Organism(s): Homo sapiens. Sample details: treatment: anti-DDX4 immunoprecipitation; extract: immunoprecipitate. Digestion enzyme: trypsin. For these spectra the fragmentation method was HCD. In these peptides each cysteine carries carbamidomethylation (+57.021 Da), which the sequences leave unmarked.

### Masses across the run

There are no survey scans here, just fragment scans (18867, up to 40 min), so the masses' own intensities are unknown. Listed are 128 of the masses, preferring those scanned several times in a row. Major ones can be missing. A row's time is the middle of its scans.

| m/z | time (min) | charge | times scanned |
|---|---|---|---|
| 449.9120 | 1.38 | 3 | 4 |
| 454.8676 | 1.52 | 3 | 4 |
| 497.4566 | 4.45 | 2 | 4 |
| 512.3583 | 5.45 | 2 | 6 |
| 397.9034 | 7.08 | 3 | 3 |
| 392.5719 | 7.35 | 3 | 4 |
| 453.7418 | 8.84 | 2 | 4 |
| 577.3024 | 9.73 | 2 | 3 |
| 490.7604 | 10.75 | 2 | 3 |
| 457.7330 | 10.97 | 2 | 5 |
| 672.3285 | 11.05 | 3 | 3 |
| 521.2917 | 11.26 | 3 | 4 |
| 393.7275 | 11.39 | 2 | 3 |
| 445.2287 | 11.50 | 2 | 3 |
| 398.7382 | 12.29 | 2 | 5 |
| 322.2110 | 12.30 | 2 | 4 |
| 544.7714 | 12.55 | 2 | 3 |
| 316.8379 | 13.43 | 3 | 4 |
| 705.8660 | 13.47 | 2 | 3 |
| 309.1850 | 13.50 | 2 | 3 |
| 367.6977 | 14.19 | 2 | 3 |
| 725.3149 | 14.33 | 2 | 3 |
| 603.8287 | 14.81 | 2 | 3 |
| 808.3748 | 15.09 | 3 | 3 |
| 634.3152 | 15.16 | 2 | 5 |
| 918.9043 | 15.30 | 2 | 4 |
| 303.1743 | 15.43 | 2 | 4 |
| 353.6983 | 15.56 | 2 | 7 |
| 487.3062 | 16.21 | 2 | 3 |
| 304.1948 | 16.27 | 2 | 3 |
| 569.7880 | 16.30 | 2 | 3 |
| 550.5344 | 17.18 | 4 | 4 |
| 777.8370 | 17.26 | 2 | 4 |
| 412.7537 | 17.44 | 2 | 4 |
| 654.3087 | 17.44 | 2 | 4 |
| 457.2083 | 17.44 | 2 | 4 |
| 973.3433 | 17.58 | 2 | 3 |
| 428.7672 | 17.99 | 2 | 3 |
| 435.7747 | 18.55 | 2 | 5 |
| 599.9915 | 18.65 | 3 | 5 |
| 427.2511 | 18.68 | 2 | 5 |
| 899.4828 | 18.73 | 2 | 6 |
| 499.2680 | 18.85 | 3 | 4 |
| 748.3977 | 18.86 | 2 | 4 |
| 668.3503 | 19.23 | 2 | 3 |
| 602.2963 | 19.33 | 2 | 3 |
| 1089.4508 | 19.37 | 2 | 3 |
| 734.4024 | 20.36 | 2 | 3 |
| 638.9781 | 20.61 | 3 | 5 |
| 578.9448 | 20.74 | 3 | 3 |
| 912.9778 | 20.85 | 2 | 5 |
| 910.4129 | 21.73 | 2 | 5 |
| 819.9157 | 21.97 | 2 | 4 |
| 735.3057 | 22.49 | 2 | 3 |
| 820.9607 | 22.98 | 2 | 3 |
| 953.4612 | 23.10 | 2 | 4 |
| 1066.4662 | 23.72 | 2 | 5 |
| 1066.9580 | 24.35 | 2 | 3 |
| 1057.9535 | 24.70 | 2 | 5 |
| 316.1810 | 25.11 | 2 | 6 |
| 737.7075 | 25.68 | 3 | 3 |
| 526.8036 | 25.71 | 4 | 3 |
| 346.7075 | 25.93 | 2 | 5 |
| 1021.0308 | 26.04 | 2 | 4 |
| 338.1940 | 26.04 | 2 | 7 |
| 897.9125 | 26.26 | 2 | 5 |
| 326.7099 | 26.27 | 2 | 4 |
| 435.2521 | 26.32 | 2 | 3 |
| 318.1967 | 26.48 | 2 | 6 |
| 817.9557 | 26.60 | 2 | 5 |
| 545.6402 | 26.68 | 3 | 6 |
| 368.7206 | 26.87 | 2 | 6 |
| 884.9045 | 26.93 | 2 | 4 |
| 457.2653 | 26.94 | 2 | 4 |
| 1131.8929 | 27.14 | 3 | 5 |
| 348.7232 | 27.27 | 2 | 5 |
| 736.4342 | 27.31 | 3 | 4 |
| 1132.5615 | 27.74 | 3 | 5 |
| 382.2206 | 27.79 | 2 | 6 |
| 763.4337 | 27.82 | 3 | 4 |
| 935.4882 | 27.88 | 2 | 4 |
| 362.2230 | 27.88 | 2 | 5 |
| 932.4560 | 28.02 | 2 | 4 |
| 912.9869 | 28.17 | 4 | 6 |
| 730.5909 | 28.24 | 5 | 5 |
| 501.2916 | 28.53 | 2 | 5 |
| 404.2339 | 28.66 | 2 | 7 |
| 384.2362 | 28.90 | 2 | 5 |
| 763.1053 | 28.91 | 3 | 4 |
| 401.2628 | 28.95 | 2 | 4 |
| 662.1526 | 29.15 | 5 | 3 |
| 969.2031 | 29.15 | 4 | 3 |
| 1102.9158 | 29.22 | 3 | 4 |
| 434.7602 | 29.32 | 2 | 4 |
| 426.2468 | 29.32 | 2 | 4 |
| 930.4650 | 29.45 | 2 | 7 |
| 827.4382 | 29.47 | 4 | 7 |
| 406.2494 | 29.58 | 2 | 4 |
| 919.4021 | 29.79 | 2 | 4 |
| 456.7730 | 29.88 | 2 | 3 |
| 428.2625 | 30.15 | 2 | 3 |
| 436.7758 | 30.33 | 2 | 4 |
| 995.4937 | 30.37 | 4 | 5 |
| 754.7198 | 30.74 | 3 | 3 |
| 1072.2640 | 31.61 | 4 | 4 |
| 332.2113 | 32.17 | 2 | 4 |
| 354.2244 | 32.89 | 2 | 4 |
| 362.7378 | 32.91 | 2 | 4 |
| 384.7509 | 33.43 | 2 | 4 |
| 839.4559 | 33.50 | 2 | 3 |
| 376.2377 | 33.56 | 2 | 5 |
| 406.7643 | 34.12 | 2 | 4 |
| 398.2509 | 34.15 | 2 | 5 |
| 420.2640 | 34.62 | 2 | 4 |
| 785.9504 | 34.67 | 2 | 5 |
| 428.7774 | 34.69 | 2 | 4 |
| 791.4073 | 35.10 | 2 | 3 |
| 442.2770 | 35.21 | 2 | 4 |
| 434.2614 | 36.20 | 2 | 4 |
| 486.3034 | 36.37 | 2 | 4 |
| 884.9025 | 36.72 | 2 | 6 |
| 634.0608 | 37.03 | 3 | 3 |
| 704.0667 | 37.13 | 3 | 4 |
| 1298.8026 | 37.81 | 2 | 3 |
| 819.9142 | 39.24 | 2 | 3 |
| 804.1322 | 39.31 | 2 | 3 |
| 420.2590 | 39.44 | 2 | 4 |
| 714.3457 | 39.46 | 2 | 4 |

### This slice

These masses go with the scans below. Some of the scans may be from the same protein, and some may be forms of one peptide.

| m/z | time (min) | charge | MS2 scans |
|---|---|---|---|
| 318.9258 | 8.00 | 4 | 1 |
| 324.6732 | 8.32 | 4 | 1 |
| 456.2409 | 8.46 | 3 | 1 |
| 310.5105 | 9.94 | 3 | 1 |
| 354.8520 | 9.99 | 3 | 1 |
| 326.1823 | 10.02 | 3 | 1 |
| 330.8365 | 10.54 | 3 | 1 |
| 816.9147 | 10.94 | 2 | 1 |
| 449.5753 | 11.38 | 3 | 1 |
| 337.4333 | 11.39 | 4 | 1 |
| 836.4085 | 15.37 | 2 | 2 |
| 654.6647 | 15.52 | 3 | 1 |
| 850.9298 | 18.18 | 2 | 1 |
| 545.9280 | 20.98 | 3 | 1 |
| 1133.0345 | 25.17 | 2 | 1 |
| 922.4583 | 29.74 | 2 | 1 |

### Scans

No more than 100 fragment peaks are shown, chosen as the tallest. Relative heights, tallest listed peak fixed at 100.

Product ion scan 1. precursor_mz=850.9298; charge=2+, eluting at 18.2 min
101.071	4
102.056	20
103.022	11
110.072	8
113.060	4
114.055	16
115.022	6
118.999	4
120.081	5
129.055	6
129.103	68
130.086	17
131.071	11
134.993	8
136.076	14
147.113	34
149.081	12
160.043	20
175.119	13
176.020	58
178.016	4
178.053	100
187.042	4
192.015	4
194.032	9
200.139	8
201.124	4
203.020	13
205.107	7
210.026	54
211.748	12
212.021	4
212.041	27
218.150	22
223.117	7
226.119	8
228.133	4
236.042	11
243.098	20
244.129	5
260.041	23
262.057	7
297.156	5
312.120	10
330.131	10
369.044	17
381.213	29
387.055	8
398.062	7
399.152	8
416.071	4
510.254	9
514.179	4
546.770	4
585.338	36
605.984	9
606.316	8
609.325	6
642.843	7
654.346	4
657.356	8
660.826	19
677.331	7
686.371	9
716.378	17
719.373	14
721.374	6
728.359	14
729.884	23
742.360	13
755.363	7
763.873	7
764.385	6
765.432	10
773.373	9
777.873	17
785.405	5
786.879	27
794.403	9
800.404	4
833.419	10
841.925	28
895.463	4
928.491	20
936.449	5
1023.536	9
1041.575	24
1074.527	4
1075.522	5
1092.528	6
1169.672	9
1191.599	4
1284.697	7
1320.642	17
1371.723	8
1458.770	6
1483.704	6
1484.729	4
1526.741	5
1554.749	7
Identified fragments: 147.113: y1 +K, 218.150: y2 +A, 381.213: y3 +Y, 510.254: y4 +E, 609.325: y5 +V, 765.432: y6 +R, 928.491: y7 +Y, 1041.575: y8 +L, 1169.672: y9 +K, 585.338: y9²⁺, 1284.697: y10 +D, 642.843: y10²⁺, 1371.723: y11 +S, 686.371: y11²⁺, 1458.770: y12 +S, 729.884: y12²⁺, 794.403: y13²⁺ +E, 114.055: b1 +(+42.01)-A, 243.098: b2 +E, 330.131: b3 +S, 773.373: b7, 1092.528: b9 +YR, 546.770: b9²⁺, 1191.599: b10 +V, 1320.642: b11 +E, 660.826: b11²⁺, 1483.704: b12 +Y, 742.360: b12²⁺, 1554.749: b13 +A, 777.873: b13²⁺, 129.103: y1-H2O, 130.086: y1-NH3, 200.139: y2-H2O, 201.124: y2-NH3, 721.374: y12-NH3²⁺, 785.405: y13-H2O²⁺, 312.120: b3-H2O, 399.152: b4-H2O, 514.179: b5-H2O, 755.363: b7-H2O, 1074.527: b9-H2O, 1075.522: b9-NH3, 1526.741: a13, 841.925: prec-H2O²⁺, 244.129: DK internal, 102.056: imm. E, 136.076: imm. Y
Assignment: (+42.01)-AESSDKLYRVEYAK 0.99

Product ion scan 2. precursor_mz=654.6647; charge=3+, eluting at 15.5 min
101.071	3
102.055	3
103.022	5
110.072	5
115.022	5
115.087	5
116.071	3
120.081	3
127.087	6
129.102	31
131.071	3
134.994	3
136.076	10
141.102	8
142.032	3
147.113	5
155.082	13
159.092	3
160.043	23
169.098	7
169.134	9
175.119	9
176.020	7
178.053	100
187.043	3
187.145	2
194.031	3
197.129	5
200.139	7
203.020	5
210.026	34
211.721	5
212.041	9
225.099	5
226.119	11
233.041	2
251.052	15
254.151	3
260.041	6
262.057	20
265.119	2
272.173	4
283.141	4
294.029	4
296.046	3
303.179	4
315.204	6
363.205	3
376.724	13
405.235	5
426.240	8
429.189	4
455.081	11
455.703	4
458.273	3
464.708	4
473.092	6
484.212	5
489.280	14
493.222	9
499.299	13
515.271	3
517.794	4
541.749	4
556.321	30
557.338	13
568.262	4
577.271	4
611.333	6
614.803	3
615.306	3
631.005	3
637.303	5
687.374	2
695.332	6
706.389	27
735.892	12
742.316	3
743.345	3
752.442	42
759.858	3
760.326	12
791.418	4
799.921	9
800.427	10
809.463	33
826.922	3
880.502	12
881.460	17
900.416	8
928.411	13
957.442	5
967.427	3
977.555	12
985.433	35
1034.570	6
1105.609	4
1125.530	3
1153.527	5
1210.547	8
Identified fragments: 175.119: y1 +R, 303.179: y3 +GA, 499.299: y5 +PV, 556.321: y6 +G, 752.442: y8 +PV, 376.724: y8²⁺, 809.463: y9 +G, 405.235: y9²⁺, 880.502: y10 +A, 977.555: y11 +P, 489.280: y11²⁺, 1034.570: y12 +G, 517.794: y12²⁺, 1105.609: y13 +A, 760.326: b8, 429.189: b9²⁺ +P, 928.411: b10 +A, 464.708: b10²⁺, 985.433: b11 +G, 493.222: b11²⁺, 541.749: b12²⁺ +P, 1153.527: b13 +A, 577.271: b13²⁺, 1210.547: b14 +G, 742.316: b8-H2O, 455.703: b10-H2O²⁺, 967.427: b11-H2O, 484.212: b11-H2O²⁺, 568.262: b13-H2O²⁺, 695.332: b16-NH3²⁺, 900.416: a10, 957.442: a11, 1125.530: a13, 226.119: GPA internal, 254.151: GPV internal, 283.141: GPAG internal, 102.055: imm. E
Assignment: SGDRGETGPAGPAGPVGPVGAR 0.99

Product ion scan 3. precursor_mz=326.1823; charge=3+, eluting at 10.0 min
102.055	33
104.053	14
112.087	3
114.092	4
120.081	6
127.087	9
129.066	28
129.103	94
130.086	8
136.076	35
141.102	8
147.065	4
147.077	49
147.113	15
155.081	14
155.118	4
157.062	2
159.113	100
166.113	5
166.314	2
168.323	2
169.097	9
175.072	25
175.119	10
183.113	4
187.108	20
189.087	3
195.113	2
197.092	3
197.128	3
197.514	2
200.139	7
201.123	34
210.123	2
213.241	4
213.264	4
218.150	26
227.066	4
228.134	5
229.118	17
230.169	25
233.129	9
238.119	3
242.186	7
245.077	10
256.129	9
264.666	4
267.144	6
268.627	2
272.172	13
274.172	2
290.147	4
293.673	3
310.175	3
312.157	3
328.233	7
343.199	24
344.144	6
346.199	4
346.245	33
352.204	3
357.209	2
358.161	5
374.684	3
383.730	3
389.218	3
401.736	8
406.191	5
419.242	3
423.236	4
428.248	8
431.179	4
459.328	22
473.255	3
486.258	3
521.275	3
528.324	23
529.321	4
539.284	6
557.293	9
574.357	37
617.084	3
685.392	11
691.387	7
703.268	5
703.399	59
Identified fragments: 147.113: y1 +K, 218.150: y2 +A, 346.245: y3 +K, 459.328: y4 +I, 230.169: y4²⁺, 574.357: y5 +D, 703.399: y6 +E, 352.204: y6²⁺, 401.736: y7²⁺ +V, 175.072: b2 +SS, 129.103: y1-H2O, 130.086: y1-NH3, 200.139: y2-H2O, 201.123: y2-NH3, 328.233: y3-H2O, 685.392: y6-H2O, 343.199: y6-H2O²⁺, 157.062: b2-H2O, 256.129: b3-H2O, 147.077: a2, 344.144: VED internal, 358.161: EDI internal, 428.248: DIKA internal, 431.179: SVED internal, 486.258: EDIK internal, 102.055: imm. E
Assignment: SSVEDIKAK 0.99

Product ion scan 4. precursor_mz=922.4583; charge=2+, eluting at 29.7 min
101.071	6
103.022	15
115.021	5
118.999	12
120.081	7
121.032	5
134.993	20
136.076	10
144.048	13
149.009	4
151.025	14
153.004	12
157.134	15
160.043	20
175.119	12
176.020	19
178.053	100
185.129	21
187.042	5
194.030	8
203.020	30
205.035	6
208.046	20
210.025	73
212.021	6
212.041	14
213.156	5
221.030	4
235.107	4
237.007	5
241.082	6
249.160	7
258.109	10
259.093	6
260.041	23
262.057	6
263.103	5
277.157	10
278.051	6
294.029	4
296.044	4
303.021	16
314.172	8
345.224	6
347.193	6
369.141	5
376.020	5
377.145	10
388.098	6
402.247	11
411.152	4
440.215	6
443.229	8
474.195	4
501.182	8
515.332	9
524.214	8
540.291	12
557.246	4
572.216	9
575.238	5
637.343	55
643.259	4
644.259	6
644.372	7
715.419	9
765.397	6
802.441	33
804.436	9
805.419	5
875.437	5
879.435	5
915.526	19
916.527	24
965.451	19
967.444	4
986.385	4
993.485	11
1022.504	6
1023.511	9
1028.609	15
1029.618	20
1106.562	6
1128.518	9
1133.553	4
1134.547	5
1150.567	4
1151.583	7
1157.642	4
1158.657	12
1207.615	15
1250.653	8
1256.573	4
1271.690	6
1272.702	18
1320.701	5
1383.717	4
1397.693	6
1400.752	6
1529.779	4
Identified fragments: 175.119: y1 +R, 443.229: y4 +PGN, 540.291: y5 +P, 637.343: y6 +P, 765.397: y7 +Q, 879.435: y8 +N, 993.485: y9 +N, 1106.562: y10 +L, 1207.615: y11 +T, 1320.701: y12 +L, 263.103: b2 +DF, 377.145: b3 +N, 524.214: b4 +F, 235.107: a2, 101.071: imm. Q, 120.081: imm. F
Assignment: DFNFLTLNNQPPPGNR 0.90

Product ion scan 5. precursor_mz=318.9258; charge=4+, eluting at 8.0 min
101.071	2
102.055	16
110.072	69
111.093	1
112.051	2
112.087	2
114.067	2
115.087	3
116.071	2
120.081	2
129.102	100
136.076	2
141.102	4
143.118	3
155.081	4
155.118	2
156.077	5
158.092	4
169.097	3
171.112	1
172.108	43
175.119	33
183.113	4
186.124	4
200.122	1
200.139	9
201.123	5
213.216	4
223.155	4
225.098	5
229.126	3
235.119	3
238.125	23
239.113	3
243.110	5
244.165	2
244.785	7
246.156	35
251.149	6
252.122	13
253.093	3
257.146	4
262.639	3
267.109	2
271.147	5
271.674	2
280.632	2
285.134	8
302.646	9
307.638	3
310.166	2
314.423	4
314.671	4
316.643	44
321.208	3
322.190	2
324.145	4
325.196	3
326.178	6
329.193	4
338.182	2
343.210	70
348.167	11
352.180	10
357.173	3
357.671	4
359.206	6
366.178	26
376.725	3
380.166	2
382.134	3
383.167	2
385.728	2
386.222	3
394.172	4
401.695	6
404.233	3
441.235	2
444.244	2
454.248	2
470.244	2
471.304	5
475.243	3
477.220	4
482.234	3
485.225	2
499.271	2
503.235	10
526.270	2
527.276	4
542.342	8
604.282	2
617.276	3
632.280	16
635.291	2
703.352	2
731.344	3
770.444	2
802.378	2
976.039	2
Identified fragments: 175.119: y1 +R, 246.156: y2 +A, 343.210: y3 +P, 172.108: y3²⁺, 471.304: y4 +K, 542.342: y5 +A, 271.674: y5²⁺, 321.208: y6²⁺ +V, 385.728: y7²⁺ +E, 251.149: b2 +HL, 366.178: b3 +D, 503.235: b4 +H, 252.122: b4²⁺, 632.280: b5 +E, 316.643: b5²⁺, 731.344: b6 +V, 802.378: b7 +A, 401.695: b7²⁺, 158.092: y1-NH3, 325.196: y3-H2O, 376.725: y7-H2O²⁺, 348.167: b3-H2O, 485.225: b4-H2O, 307.638: b5-H2O²⁺, 357.173: b6-H2O²⁺, 223.155: a2, 338.182: a3, 475.243: a4, 604.282: a5, 703.352: a6, 314.423: prec-H2O⁴⁺, 314.671: prec-NH3⁴⁺, 141.102: PA-CO internal, 143.118: VA-CO internal, 169.097: PA internal, 171.112: VA internal, 200.139: AK internal, 225.098: DH-CO internal, 239.113: HE-CO internal, 253.093: DH internal, 267.109: HE internal, 382.134: DHE internal, 102.055: imm. E, 110.072: imm. H, 112.087: imm. R-NH3
Assignment: HLDHEVAKPAR 0.99

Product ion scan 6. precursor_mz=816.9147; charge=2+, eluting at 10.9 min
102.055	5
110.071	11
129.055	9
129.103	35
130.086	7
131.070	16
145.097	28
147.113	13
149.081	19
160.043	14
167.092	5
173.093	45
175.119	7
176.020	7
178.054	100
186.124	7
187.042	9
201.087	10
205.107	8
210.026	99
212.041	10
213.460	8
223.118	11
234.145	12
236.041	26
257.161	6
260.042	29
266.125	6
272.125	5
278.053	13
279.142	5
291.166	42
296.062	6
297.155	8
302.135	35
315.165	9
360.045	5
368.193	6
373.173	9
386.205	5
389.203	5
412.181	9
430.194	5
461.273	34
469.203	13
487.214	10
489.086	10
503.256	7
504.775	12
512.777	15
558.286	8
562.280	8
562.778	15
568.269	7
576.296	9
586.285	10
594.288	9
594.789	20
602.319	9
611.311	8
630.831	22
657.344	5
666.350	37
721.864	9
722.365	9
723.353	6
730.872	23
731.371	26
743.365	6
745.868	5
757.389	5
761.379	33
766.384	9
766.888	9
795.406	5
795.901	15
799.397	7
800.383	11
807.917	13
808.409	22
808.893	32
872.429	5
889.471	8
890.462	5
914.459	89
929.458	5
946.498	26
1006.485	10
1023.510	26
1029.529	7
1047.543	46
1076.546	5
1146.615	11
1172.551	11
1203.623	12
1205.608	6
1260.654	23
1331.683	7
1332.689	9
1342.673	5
Identified fragments: 147.113: y1 +K, 234.145: y2 +S, 291.166: y3 +G, 461.273: y5 +GI, 576.296: y6 +D, 761.379: y8 +GQ, 889.471: y9 +K, 946.498: y10 +G, 1047.543: y11 +T, 1146.615: y12 +V, 1203.623: y13 +G, 602.319: y13²⁺, 1260.654: y14 +G, 630.831: y14²⁺, 1331.683: y15 +A, 666.350: y15²⁺, 730.872: y16²⁺ +E, 766.384: y17²⁺ +A, 173.093: b2 +TA, 302.135: b3 +E, 373.173: b4 +A, 430.194: b5 +G, 487.214: b6 +G, 586.285: b7 +V, 929.458: b11, 1172.551: b13 +QD, 1342.673: b15 +GI, 129.103: y1-H2O, 130.086: y1-NH3, 558.286: y6-H2O, 743.365: y8-H2O, 1029.529: y11-H2O, 657.344: y15-H2O²⁺, 721.864: y16-H2O²⁺, 722.365: y16-NH3²⁺, 757.389: y17-H2O²⁺, 412.181: b5-H2O, 469.203: b6-H2O, 568.269: b7-H2O, 145.097: a2, 807.917: prec-H2O²⁺, 808.409: prec-NH3²⁺, 186.124: GK internal, 201.087: AE internal, 272.125: AEA internal, 315.165: GGVT internal, 102.055: imm. E, 731.371: y16²⁺ iso1, 766.888: y17²⁺ iso1, 1332.689: y15 iso1
Assignment: TAEAGGVTGKGQDGIGSK 0.99

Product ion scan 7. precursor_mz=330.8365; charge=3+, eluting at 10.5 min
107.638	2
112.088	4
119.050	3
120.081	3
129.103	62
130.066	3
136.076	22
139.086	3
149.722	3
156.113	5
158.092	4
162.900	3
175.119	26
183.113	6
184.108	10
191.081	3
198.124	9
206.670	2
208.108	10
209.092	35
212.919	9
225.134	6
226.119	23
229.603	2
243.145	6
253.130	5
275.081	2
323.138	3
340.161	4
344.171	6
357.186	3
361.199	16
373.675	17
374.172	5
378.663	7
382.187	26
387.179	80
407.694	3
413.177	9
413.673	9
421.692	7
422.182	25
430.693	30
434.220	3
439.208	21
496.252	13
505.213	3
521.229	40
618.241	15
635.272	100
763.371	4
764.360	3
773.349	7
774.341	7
Identified fragments: 175.119: y1 +R, 361.199: y2 +W, 521.229: y3 +C, 635.272: y4 +N, 763.371: y5 +K, 382.187: y5²⁺, 439.208: y6²⁺ +N, 158.092: y1-NH3, 344.171: y2-NH3, 618.241: y4-NH3, 373.675: y5-NH3²⁺, 430.693: y6-NH3²⁺, 243.145: NK internal, 275.081: NC internal, 357.186: NKN internal, 112.088: imm. R-NH3
Assignment: INKNCWR 0.99

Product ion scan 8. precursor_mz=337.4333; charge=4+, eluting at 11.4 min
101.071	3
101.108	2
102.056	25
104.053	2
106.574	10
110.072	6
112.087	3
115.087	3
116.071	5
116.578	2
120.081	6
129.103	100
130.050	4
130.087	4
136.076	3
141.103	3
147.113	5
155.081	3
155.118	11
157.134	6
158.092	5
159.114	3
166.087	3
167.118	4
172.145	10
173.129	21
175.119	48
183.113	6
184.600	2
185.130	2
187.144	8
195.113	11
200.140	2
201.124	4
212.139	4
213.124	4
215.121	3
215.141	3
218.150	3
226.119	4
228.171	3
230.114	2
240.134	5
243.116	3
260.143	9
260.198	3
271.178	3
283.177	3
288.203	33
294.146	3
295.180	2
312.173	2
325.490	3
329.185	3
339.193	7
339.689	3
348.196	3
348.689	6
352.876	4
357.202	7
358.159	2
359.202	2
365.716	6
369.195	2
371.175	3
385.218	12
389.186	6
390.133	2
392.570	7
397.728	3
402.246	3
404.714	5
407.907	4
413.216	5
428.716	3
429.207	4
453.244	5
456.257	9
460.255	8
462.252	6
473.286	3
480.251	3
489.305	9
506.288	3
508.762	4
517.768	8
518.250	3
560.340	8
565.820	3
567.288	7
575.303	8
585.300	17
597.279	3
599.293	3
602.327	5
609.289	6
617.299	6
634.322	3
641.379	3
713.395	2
Identified fragments: 175.119: y1 +R, 288.203: y2 +I, 402.246: y3 +N, 473.286: y4 +A, 602.327: y5 +E, 365.716: y6²⁺ +K, 260.143: b2 +KM, 389.186: b3 +E, 617.299: b5 +EV, 158.092: y1-NH3, 271.178: y2-NH3, 385.218: y3-NH3, 456.257: y4-NH3, 585.300: y5-NH3, 713.395: y6-NH3, 357.202: y6-NH3²⁺, 243.116: b2-NH3, 371.175: b3-H2O, 599.293: b5-H2O, 428.716: b7-H2O²⁺, 429.207: b7-NH3²⁺, 101.108: a1, 358.159: EEV internal, 390.133: MEE internal, 102.056: imm. E, 104.053: imm. M, 112.087: imm. R-NH3
Assignment: KMEEVKEANIR 0.99

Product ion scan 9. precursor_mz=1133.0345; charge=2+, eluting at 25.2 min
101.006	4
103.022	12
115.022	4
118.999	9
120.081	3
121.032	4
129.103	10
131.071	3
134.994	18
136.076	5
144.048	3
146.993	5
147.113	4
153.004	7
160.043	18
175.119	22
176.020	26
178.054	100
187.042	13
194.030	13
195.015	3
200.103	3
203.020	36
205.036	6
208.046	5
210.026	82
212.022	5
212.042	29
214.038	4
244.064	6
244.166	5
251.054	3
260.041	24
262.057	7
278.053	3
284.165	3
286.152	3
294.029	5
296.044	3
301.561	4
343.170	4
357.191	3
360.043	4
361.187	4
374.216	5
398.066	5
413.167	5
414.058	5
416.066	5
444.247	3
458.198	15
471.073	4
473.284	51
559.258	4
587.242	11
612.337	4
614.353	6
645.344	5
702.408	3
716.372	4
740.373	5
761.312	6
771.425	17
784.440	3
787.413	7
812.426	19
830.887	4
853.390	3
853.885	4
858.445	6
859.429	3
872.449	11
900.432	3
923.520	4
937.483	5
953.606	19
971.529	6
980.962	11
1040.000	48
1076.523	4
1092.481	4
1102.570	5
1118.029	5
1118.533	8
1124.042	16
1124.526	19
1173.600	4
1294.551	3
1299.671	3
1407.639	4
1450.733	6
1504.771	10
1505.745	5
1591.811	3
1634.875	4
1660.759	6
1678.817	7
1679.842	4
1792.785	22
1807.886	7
Identified fragments: 175.119: y1 +R, 374.216: y3 +AQ, 473.284: y4 +V, 716.372: y6 +QD, 787.413: y7 +A, 858.445: y8 +A, 971.529: y9 +L, 1102.570: y10 +M, 1173.600: y11 +A, 1504.771: y14 +PYA, 1591.811: y15 +S, 1678.817: y16 +S, 1807.886: y17 +E, 1040.000: y19²⁺ +RD, 343.170: b3 +ADR, 458.198: b4 +D, 587.242: b5 +E, 761.312: b7 +SS, 1294.551: b12, 1407.639: b13 +L, 1792.785: b17, 286.152: y2-NH3, 357.191: y3-NH3, 1660.759: b16-NH3, 1124.042: prec-H2O²⁺, 1124.526: prec-NH3²⁺, 136.076: imm. Y
Assignment: ADRDESSPYAAMLAAQDVAQR 0.99

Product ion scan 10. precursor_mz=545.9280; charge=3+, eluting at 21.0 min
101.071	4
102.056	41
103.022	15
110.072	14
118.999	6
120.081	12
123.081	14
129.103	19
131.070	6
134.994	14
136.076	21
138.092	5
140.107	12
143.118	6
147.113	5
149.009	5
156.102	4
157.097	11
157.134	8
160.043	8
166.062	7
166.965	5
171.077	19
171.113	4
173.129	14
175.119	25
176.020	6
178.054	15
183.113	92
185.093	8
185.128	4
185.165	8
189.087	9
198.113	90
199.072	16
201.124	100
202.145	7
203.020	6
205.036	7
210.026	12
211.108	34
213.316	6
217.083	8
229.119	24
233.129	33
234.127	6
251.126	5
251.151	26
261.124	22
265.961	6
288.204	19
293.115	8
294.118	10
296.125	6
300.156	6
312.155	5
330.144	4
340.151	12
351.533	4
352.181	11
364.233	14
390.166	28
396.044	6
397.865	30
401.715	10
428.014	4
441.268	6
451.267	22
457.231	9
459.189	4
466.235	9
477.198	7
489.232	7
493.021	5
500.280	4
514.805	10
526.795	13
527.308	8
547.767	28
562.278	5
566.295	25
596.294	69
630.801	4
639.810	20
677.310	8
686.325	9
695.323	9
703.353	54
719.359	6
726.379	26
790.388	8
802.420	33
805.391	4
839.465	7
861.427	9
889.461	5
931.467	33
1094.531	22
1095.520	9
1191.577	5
Identified fragments: 175.119: y1 +R, 288.204: y2 +I, 451.267: y3 +Y, 566.295: y4 +D, 703.353: y5 +H, 352.181: y5²⁺, 802.420: y6 +V, 401.715: y6²⁺, 931.467: y7 +E, 466.235: y7²⁺, 1094.531: y8 +Y, 547.767: y8²⁺, 1191.577: y9 +P, 596.294: y9²⁺, 639.810: y10²⁺ +S, 229.119: b2 +EV, 686.325: y5-NH3, 457.231: y7-H2O²⁺, 630.801: y10-H2O²⁺, 695.323: y11-H2O²⁺, 211.108: b2-H2O, 340.151: b3-H2O, 102.056: a1, 201.124: a2, 157.097: SP-CO internal, 185.093: SP internal, 189.087: ES-CO internal, 199.072: ES-H2O internal, 217.083: ES internal, 233.129: PY-CO internal, 261.124: PY internal, 293.115: YE internal, 390.166: PYE internal, 477.198: ESPY internal, 489.232: PYEV internal, 110.072: imm. H, 136.076: imm. Y
Assignment: EVESPYEVHDYIR 0.99

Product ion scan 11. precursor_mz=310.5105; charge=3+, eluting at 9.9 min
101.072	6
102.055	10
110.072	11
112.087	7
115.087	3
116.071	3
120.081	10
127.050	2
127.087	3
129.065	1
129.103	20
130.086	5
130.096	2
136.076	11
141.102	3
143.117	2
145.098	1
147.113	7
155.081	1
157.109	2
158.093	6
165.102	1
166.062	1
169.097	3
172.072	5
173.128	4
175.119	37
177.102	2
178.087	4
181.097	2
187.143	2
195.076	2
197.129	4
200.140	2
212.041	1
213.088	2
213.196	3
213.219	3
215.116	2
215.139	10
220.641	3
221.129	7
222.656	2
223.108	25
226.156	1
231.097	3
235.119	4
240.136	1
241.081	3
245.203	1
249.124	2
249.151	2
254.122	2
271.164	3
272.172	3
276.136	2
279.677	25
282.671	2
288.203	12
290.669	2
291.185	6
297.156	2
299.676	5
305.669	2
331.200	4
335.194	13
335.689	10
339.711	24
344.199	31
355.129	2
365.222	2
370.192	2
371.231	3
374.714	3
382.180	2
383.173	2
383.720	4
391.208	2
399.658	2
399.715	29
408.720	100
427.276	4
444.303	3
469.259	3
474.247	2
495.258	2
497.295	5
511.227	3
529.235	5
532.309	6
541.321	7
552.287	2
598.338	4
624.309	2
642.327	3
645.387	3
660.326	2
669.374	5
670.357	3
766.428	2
Identified fragments: 175.119: y1 +R, 288.203: y2 +L, 444.303: y3 +R, 222.656: y3²⁺, 279.677: y4²⁺ +N, 344.199: y5²⁺ +E, 408.720: y6²⁺ +E, 642.327: b5, 157.109: y1-H2O, 158.093: y1-NH3, 427.276: y3-NH3, 541.321: y4-NH3, 271.164: y4-NH3²⁺, 669.374: y5-H2O, 670.357: y5-NH3, 335.194: y5-H2O²⁺, 335.689: y5-NH3²⁺, 399.715: y6-H2O²⁺, 624.309: b5-H2O, 215.139: a2, 529.235: EENR internal, 102.055: imm. E, 112.087: imm. R-NH3
Assignment: LEENRLR 0.99

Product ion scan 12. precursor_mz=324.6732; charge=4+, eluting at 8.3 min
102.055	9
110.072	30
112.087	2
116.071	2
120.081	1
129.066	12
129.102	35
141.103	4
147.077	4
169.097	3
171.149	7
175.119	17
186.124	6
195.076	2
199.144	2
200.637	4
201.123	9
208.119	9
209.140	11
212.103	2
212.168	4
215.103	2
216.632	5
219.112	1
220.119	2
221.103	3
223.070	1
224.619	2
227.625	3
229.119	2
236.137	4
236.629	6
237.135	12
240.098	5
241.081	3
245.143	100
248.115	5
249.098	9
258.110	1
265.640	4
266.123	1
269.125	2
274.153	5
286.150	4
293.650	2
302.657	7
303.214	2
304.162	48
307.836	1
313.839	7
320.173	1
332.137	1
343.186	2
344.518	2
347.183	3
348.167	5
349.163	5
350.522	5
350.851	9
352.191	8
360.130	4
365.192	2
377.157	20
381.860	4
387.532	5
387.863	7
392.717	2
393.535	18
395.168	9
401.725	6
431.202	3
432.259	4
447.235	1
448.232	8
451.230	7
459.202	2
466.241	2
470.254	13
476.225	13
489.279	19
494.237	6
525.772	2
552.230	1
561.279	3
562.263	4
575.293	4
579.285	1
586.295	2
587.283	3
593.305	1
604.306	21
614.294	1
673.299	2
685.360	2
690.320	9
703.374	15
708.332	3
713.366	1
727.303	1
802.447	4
Identified fragments: 175.119: y1 +R, 304.162: y2 +E, 432.259: y3 +K, 216.632: y3²⁺, 489.279: y4 +G, 245.143: y4²⁺, 604.306: y5 +D, 302.657: y5²⁺, 703.374: y6 +V, 352.191: y6²⁺, 802.447: y7 +V, 401.725: y7²⁺, 470.254: y8²⁺ +H, 313.839: y8³⁺, 229.119: b2 +VE, 494.237: b4 +QH, 593.305: b5 +V, 561.279: b10²⁺, 286.150: y2-H2O, 208.119: y3-NH3²⁺, 236.137: y4-H2O²⁺, 236.629: y4-NH3²⁺, 586.295: y5-H2O, 587.283: y5-NH3, 293.650: y5-H2O²⁺, 685.360: y6-H2O, 343.186: y6-H2O²⁺, 392.717: y7-H2O²⁺, 525.772: y9-NH3²⁺, 476.225: b4-H2O, 575.293: b5-H2O, 201.123: a2, 466.241: a4, 320.173: prec-H2O⁴⁺, 171.149: VV-CO internal, 186.124: GK internal, 199.144: VV internal, 209.140: HV-CO internal, 215.103: VD internal, 237.135: HV internal, 240.098: EQ-H2O internal, 258.110: EQ internal, 266.123: QH internal, 365.192: QHV internal, 377.157: EQH-H2O internal, 395.168: EQH internal, 451.230: HVVD internal, 102.055: imm. E, 110.072: imm. H, 112.087: imm. R-NH3
Assignment: VEQHVVDGKER 0.99

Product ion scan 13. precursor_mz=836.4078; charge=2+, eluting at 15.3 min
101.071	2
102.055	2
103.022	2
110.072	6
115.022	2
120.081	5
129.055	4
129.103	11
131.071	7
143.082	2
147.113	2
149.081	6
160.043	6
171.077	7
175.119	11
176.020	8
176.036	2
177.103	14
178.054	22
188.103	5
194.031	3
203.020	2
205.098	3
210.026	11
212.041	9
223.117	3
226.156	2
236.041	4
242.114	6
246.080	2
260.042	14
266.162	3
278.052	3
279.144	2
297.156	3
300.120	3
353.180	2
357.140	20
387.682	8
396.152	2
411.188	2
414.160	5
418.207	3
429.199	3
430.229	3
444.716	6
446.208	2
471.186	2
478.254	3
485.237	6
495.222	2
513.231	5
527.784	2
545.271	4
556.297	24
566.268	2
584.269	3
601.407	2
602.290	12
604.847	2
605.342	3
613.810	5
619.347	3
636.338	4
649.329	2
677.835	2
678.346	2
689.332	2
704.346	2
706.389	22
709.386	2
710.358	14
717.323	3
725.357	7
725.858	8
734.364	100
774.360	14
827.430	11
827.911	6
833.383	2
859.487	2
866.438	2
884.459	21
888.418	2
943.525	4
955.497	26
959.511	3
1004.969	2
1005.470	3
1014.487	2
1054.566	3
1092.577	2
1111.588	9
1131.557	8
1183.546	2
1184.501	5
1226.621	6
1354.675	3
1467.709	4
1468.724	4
Identified fragments: 175.119: y1 +R, 545.271: y5, 602.290: y6 +G, 827.430: y8 +PK, 884.459: y9 +G, 955.497: y10 +A, 478.254: y10²⁺, 1054.566: y11 +V, 527.784: y11²⁺, 1111.588: y12 +G, 556.297: y12²⁺, 1226.621: y13 +D, 613.810: y13²⁺, 649.329: y14²⁺ +A, 1354.675: y15 +G, 677.835: y15²⁺, 1467.709: y16 +P(+15.99), 734.364: y16²⁺, 205.098: b2 +GF, 446.208: b5 +P(+15.99)GA, 717.323: b8 +DGV, 725.357: y16-H2O²⁺, 725.858: y16-NH3²⁺, 177.103: a2, 418.207: a5, 143.082: P(+15.99)G-CO internal, 171.077: P(+15.99)G internal, 226.156: PK internal, 242.114: P(+15.99)GA internal, 357.140: P(+15.99)GAD internal, 414.160: P(+15.99)GADG internal, 513.231: P(+15.99)GADGV internal, 102.055: imm. E, 120.081: imm. F, 1468.724: y16 iso1
Assignment: GFP(+15.99)GADGVAGPKGP(+15.99)AGER 0.75

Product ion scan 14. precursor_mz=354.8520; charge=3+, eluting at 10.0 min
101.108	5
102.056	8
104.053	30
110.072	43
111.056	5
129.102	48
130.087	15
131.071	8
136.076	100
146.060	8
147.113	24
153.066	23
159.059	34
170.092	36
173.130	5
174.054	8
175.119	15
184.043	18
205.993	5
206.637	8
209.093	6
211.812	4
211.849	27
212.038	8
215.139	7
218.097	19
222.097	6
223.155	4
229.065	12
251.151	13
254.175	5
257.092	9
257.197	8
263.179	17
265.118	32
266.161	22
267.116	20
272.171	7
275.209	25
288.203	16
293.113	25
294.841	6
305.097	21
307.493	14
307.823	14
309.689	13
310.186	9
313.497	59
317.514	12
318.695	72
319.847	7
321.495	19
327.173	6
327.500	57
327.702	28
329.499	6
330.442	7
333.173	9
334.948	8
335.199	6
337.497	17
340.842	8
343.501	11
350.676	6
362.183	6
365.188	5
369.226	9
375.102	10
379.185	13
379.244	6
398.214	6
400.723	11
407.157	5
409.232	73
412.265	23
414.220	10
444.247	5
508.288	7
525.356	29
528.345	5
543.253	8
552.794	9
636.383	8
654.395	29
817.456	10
Identified fragments: 147.113: y1 +K, 275.209: y2 +K, 412.265: y3 +H, 206.637: y3²⁺, 525.356: y4 +L, 263.179: y4²⁺, 654.395: y5 +E, 327.702: y5²⁺, 817.456: y6 +Y, 409.232: y6²⁺, 129.102: y1-H2O, 130.087: y1-NH3, 257.197: y2-H2O, 636.383: y5-H2O, 318.695: y5-H2O²⁺, 400.723: y6-NH3²⁺, 229.065: b2-NH3, 218.097: a2, 223.155: LH-CO internal, 251.151: LH internal, 265.118: YE-CO internal, 266.161: HK internal, 293.113: YE internal, 379.244: LHK internal, 508.288: ELHK internal, 543.253: YELH internal, 101.108: imm. K, 102.056: imm. E, 104.053: imm. M, 110.072: imm. H, 136.076: imm. Y
Assignment: NMYELHKK 0.99

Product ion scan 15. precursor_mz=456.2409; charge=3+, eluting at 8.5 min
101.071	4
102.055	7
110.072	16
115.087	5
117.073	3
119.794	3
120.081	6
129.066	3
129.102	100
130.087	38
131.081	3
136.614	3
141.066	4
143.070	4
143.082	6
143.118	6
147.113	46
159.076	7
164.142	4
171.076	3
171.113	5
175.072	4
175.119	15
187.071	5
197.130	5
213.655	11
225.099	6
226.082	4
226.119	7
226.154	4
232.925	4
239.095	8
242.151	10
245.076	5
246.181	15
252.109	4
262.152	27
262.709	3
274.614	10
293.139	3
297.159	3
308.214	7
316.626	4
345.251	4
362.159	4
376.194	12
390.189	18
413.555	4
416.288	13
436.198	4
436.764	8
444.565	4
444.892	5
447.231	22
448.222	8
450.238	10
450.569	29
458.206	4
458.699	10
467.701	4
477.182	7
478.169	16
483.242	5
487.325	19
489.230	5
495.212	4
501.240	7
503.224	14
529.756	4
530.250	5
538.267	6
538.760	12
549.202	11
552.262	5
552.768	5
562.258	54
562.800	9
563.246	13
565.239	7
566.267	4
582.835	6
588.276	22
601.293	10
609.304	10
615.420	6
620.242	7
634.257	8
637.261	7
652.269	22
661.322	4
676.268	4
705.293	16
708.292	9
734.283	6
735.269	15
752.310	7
Identified fragments: 147.113: y1 +K, 246.181: y2 +V, 345.251: y3 +V, 416.288: y4 +A, 487.325: y5 +A, 615.420: y6 +K, 308.214: y6²⁺, 436.764: y9²⁺ +AAD, 562.800: y11²⁺ +HD, 413.555: y12³⁺ +N, 637.261: b6, 752.310: b7 +D, 129.102: y1-H2O, 130.087: y1-NH3, 225.099: b2-H2O, 226.082: b2-NH3, 362.159: b3-H2O, 477.182: b4-H2O, 478.169: b4-NH3, 239.095: b4-H2O²⁺, 549.202: b5-NH3, 274.614: b5-H2O²⁺, 620.242: b6-NH3, 734.283: b7-H2O, 735.269: b7-NH3, 467.701: b9-NH3²⁺, 503.224: b10-NH3²⁺, 552.262: b11-H2O²⁺, 552.768: b11-NH3²⁺, 101.071: a1, 450.238: prec-H2O³⁺, 450.569: prec-NH3³⁺, 242.151: AAV internal, 110.072: imm. H
Assignment: QNHDAADKAAVVK 0.99

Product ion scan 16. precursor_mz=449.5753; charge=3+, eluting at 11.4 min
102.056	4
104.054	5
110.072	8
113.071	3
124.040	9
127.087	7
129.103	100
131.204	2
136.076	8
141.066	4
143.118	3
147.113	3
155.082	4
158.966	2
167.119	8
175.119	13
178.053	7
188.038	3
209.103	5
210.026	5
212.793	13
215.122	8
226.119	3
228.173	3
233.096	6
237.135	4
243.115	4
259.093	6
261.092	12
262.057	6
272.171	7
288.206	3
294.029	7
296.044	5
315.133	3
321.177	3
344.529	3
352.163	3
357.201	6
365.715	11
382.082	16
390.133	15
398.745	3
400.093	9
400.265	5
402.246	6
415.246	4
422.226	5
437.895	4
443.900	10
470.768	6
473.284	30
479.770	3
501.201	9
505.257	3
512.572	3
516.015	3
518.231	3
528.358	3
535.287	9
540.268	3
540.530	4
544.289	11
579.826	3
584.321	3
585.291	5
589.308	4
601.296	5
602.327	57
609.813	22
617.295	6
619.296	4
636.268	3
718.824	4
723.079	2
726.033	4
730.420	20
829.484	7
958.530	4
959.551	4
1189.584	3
The same neutral mass as scan 8, at another charge and at about the same time. Shared peaks include scan 8's b5, y1, y2, y3, y4, y5 and y6²⁺.
Identified fragments: 175.119: y1 +R, 288.206: y2 +I, 402.246: y3 +N, 473.284: y4 +A, 602.327: y5 +E, 730.420: y6 +K, 365.715: y6²⁺, 829.484: y7 +V, 415.246: y7²⁺, 958.530: y8 +E, 479.770: y8²⁺, 544.289: y9²⁺ +E, 609.813: y10²⁺ +M, 518.231: b4, 617.295: b5 +V, 584.321: y5-H2O, 357.201: y6-NH3²⁺, 470.768: y8-H2O²⁺, 535.287: y9-H2O²⁺, 601.296: y10-NH3²⁺, 243.115: b2-NH3, 501.201: b4-NH3, 443.900: prec-NH3³⁺, 228.173: VK internal, 233.096: ME-CO internal, 259.093: EE internal, 261.092: ME internal, 315.133: EAN internal, 390.133: MEE internal, 102.056: imm. E, 104.054: imm. M
Assignment: KMEEVKEANIR 0.99

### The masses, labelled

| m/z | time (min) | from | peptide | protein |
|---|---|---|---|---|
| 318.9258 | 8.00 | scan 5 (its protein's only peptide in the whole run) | HLDHEVAKPAR | ANGPTL4 (rests on one peptide) |
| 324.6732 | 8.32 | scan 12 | VEQHVVDGKER | RTCB |
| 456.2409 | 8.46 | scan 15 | QNHDAADKAAVVK | HNRNPA0 |
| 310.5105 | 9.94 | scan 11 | LEENRLR | GIGYF2 (or a close relative) |
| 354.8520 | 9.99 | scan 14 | NMYELHKK | EIF3F |
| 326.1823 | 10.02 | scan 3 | SSVEDIKAK | NPM1 (or a close relative) |
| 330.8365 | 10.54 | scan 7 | INKNCWR | RTCB |
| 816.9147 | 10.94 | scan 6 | TAEAGGVTGKGQDGIGSK | PARP1 |
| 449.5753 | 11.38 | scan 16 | KMEEVKEANIR | PARP1 |
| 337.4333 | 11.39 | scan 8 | KMEEVKEANIR | PARP1 |
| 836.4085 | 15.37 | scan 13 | GFP(+15.99)GADGVAGPKGP(+15.99)AGER (uncertain) | COL1A1, if the peptide is right |
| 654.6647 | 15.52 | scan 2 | SGDRGETGPAGPAGPVGPVGAR | COL1A1 |
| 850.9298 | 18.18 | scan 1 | (+42.01)-AESSDKLYRVEYAK | PARP1 |
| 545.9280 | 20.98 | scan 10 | EVESPYEVHDYIR | GIGYF2 |
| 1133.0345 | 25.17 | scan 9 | ADRDESSPYAAMLAAQDVAQR | RPS14 |
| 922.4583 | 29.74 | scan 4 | DFNFLTLNNQPPPGNR | MX2 |

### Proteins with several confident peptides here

- Scans 1, 6, 8 and 16: 3 peptides of Poly [ADP-ribose] polymerase 1 (PARP1, P09874). These scans cover residues 2-15, 88-105 and 442-452 of its 1014 residues.
- Scans 7 and 12: 2 peptides of RNA-splicing ligase RtcB homolog (RTCB, Q9Y3I0). These scans cover residues 15-21 and 358-368 of its 505 residues.
- Scans 10 and 11: 2 peptides of GRB10-interacting GYF protein 2 (GIGYF2, Q6Y7W6). These scans cover residues 861-867 and 1163-1175 of its 1299 residues. 1 of the peptides could also come from a close relative.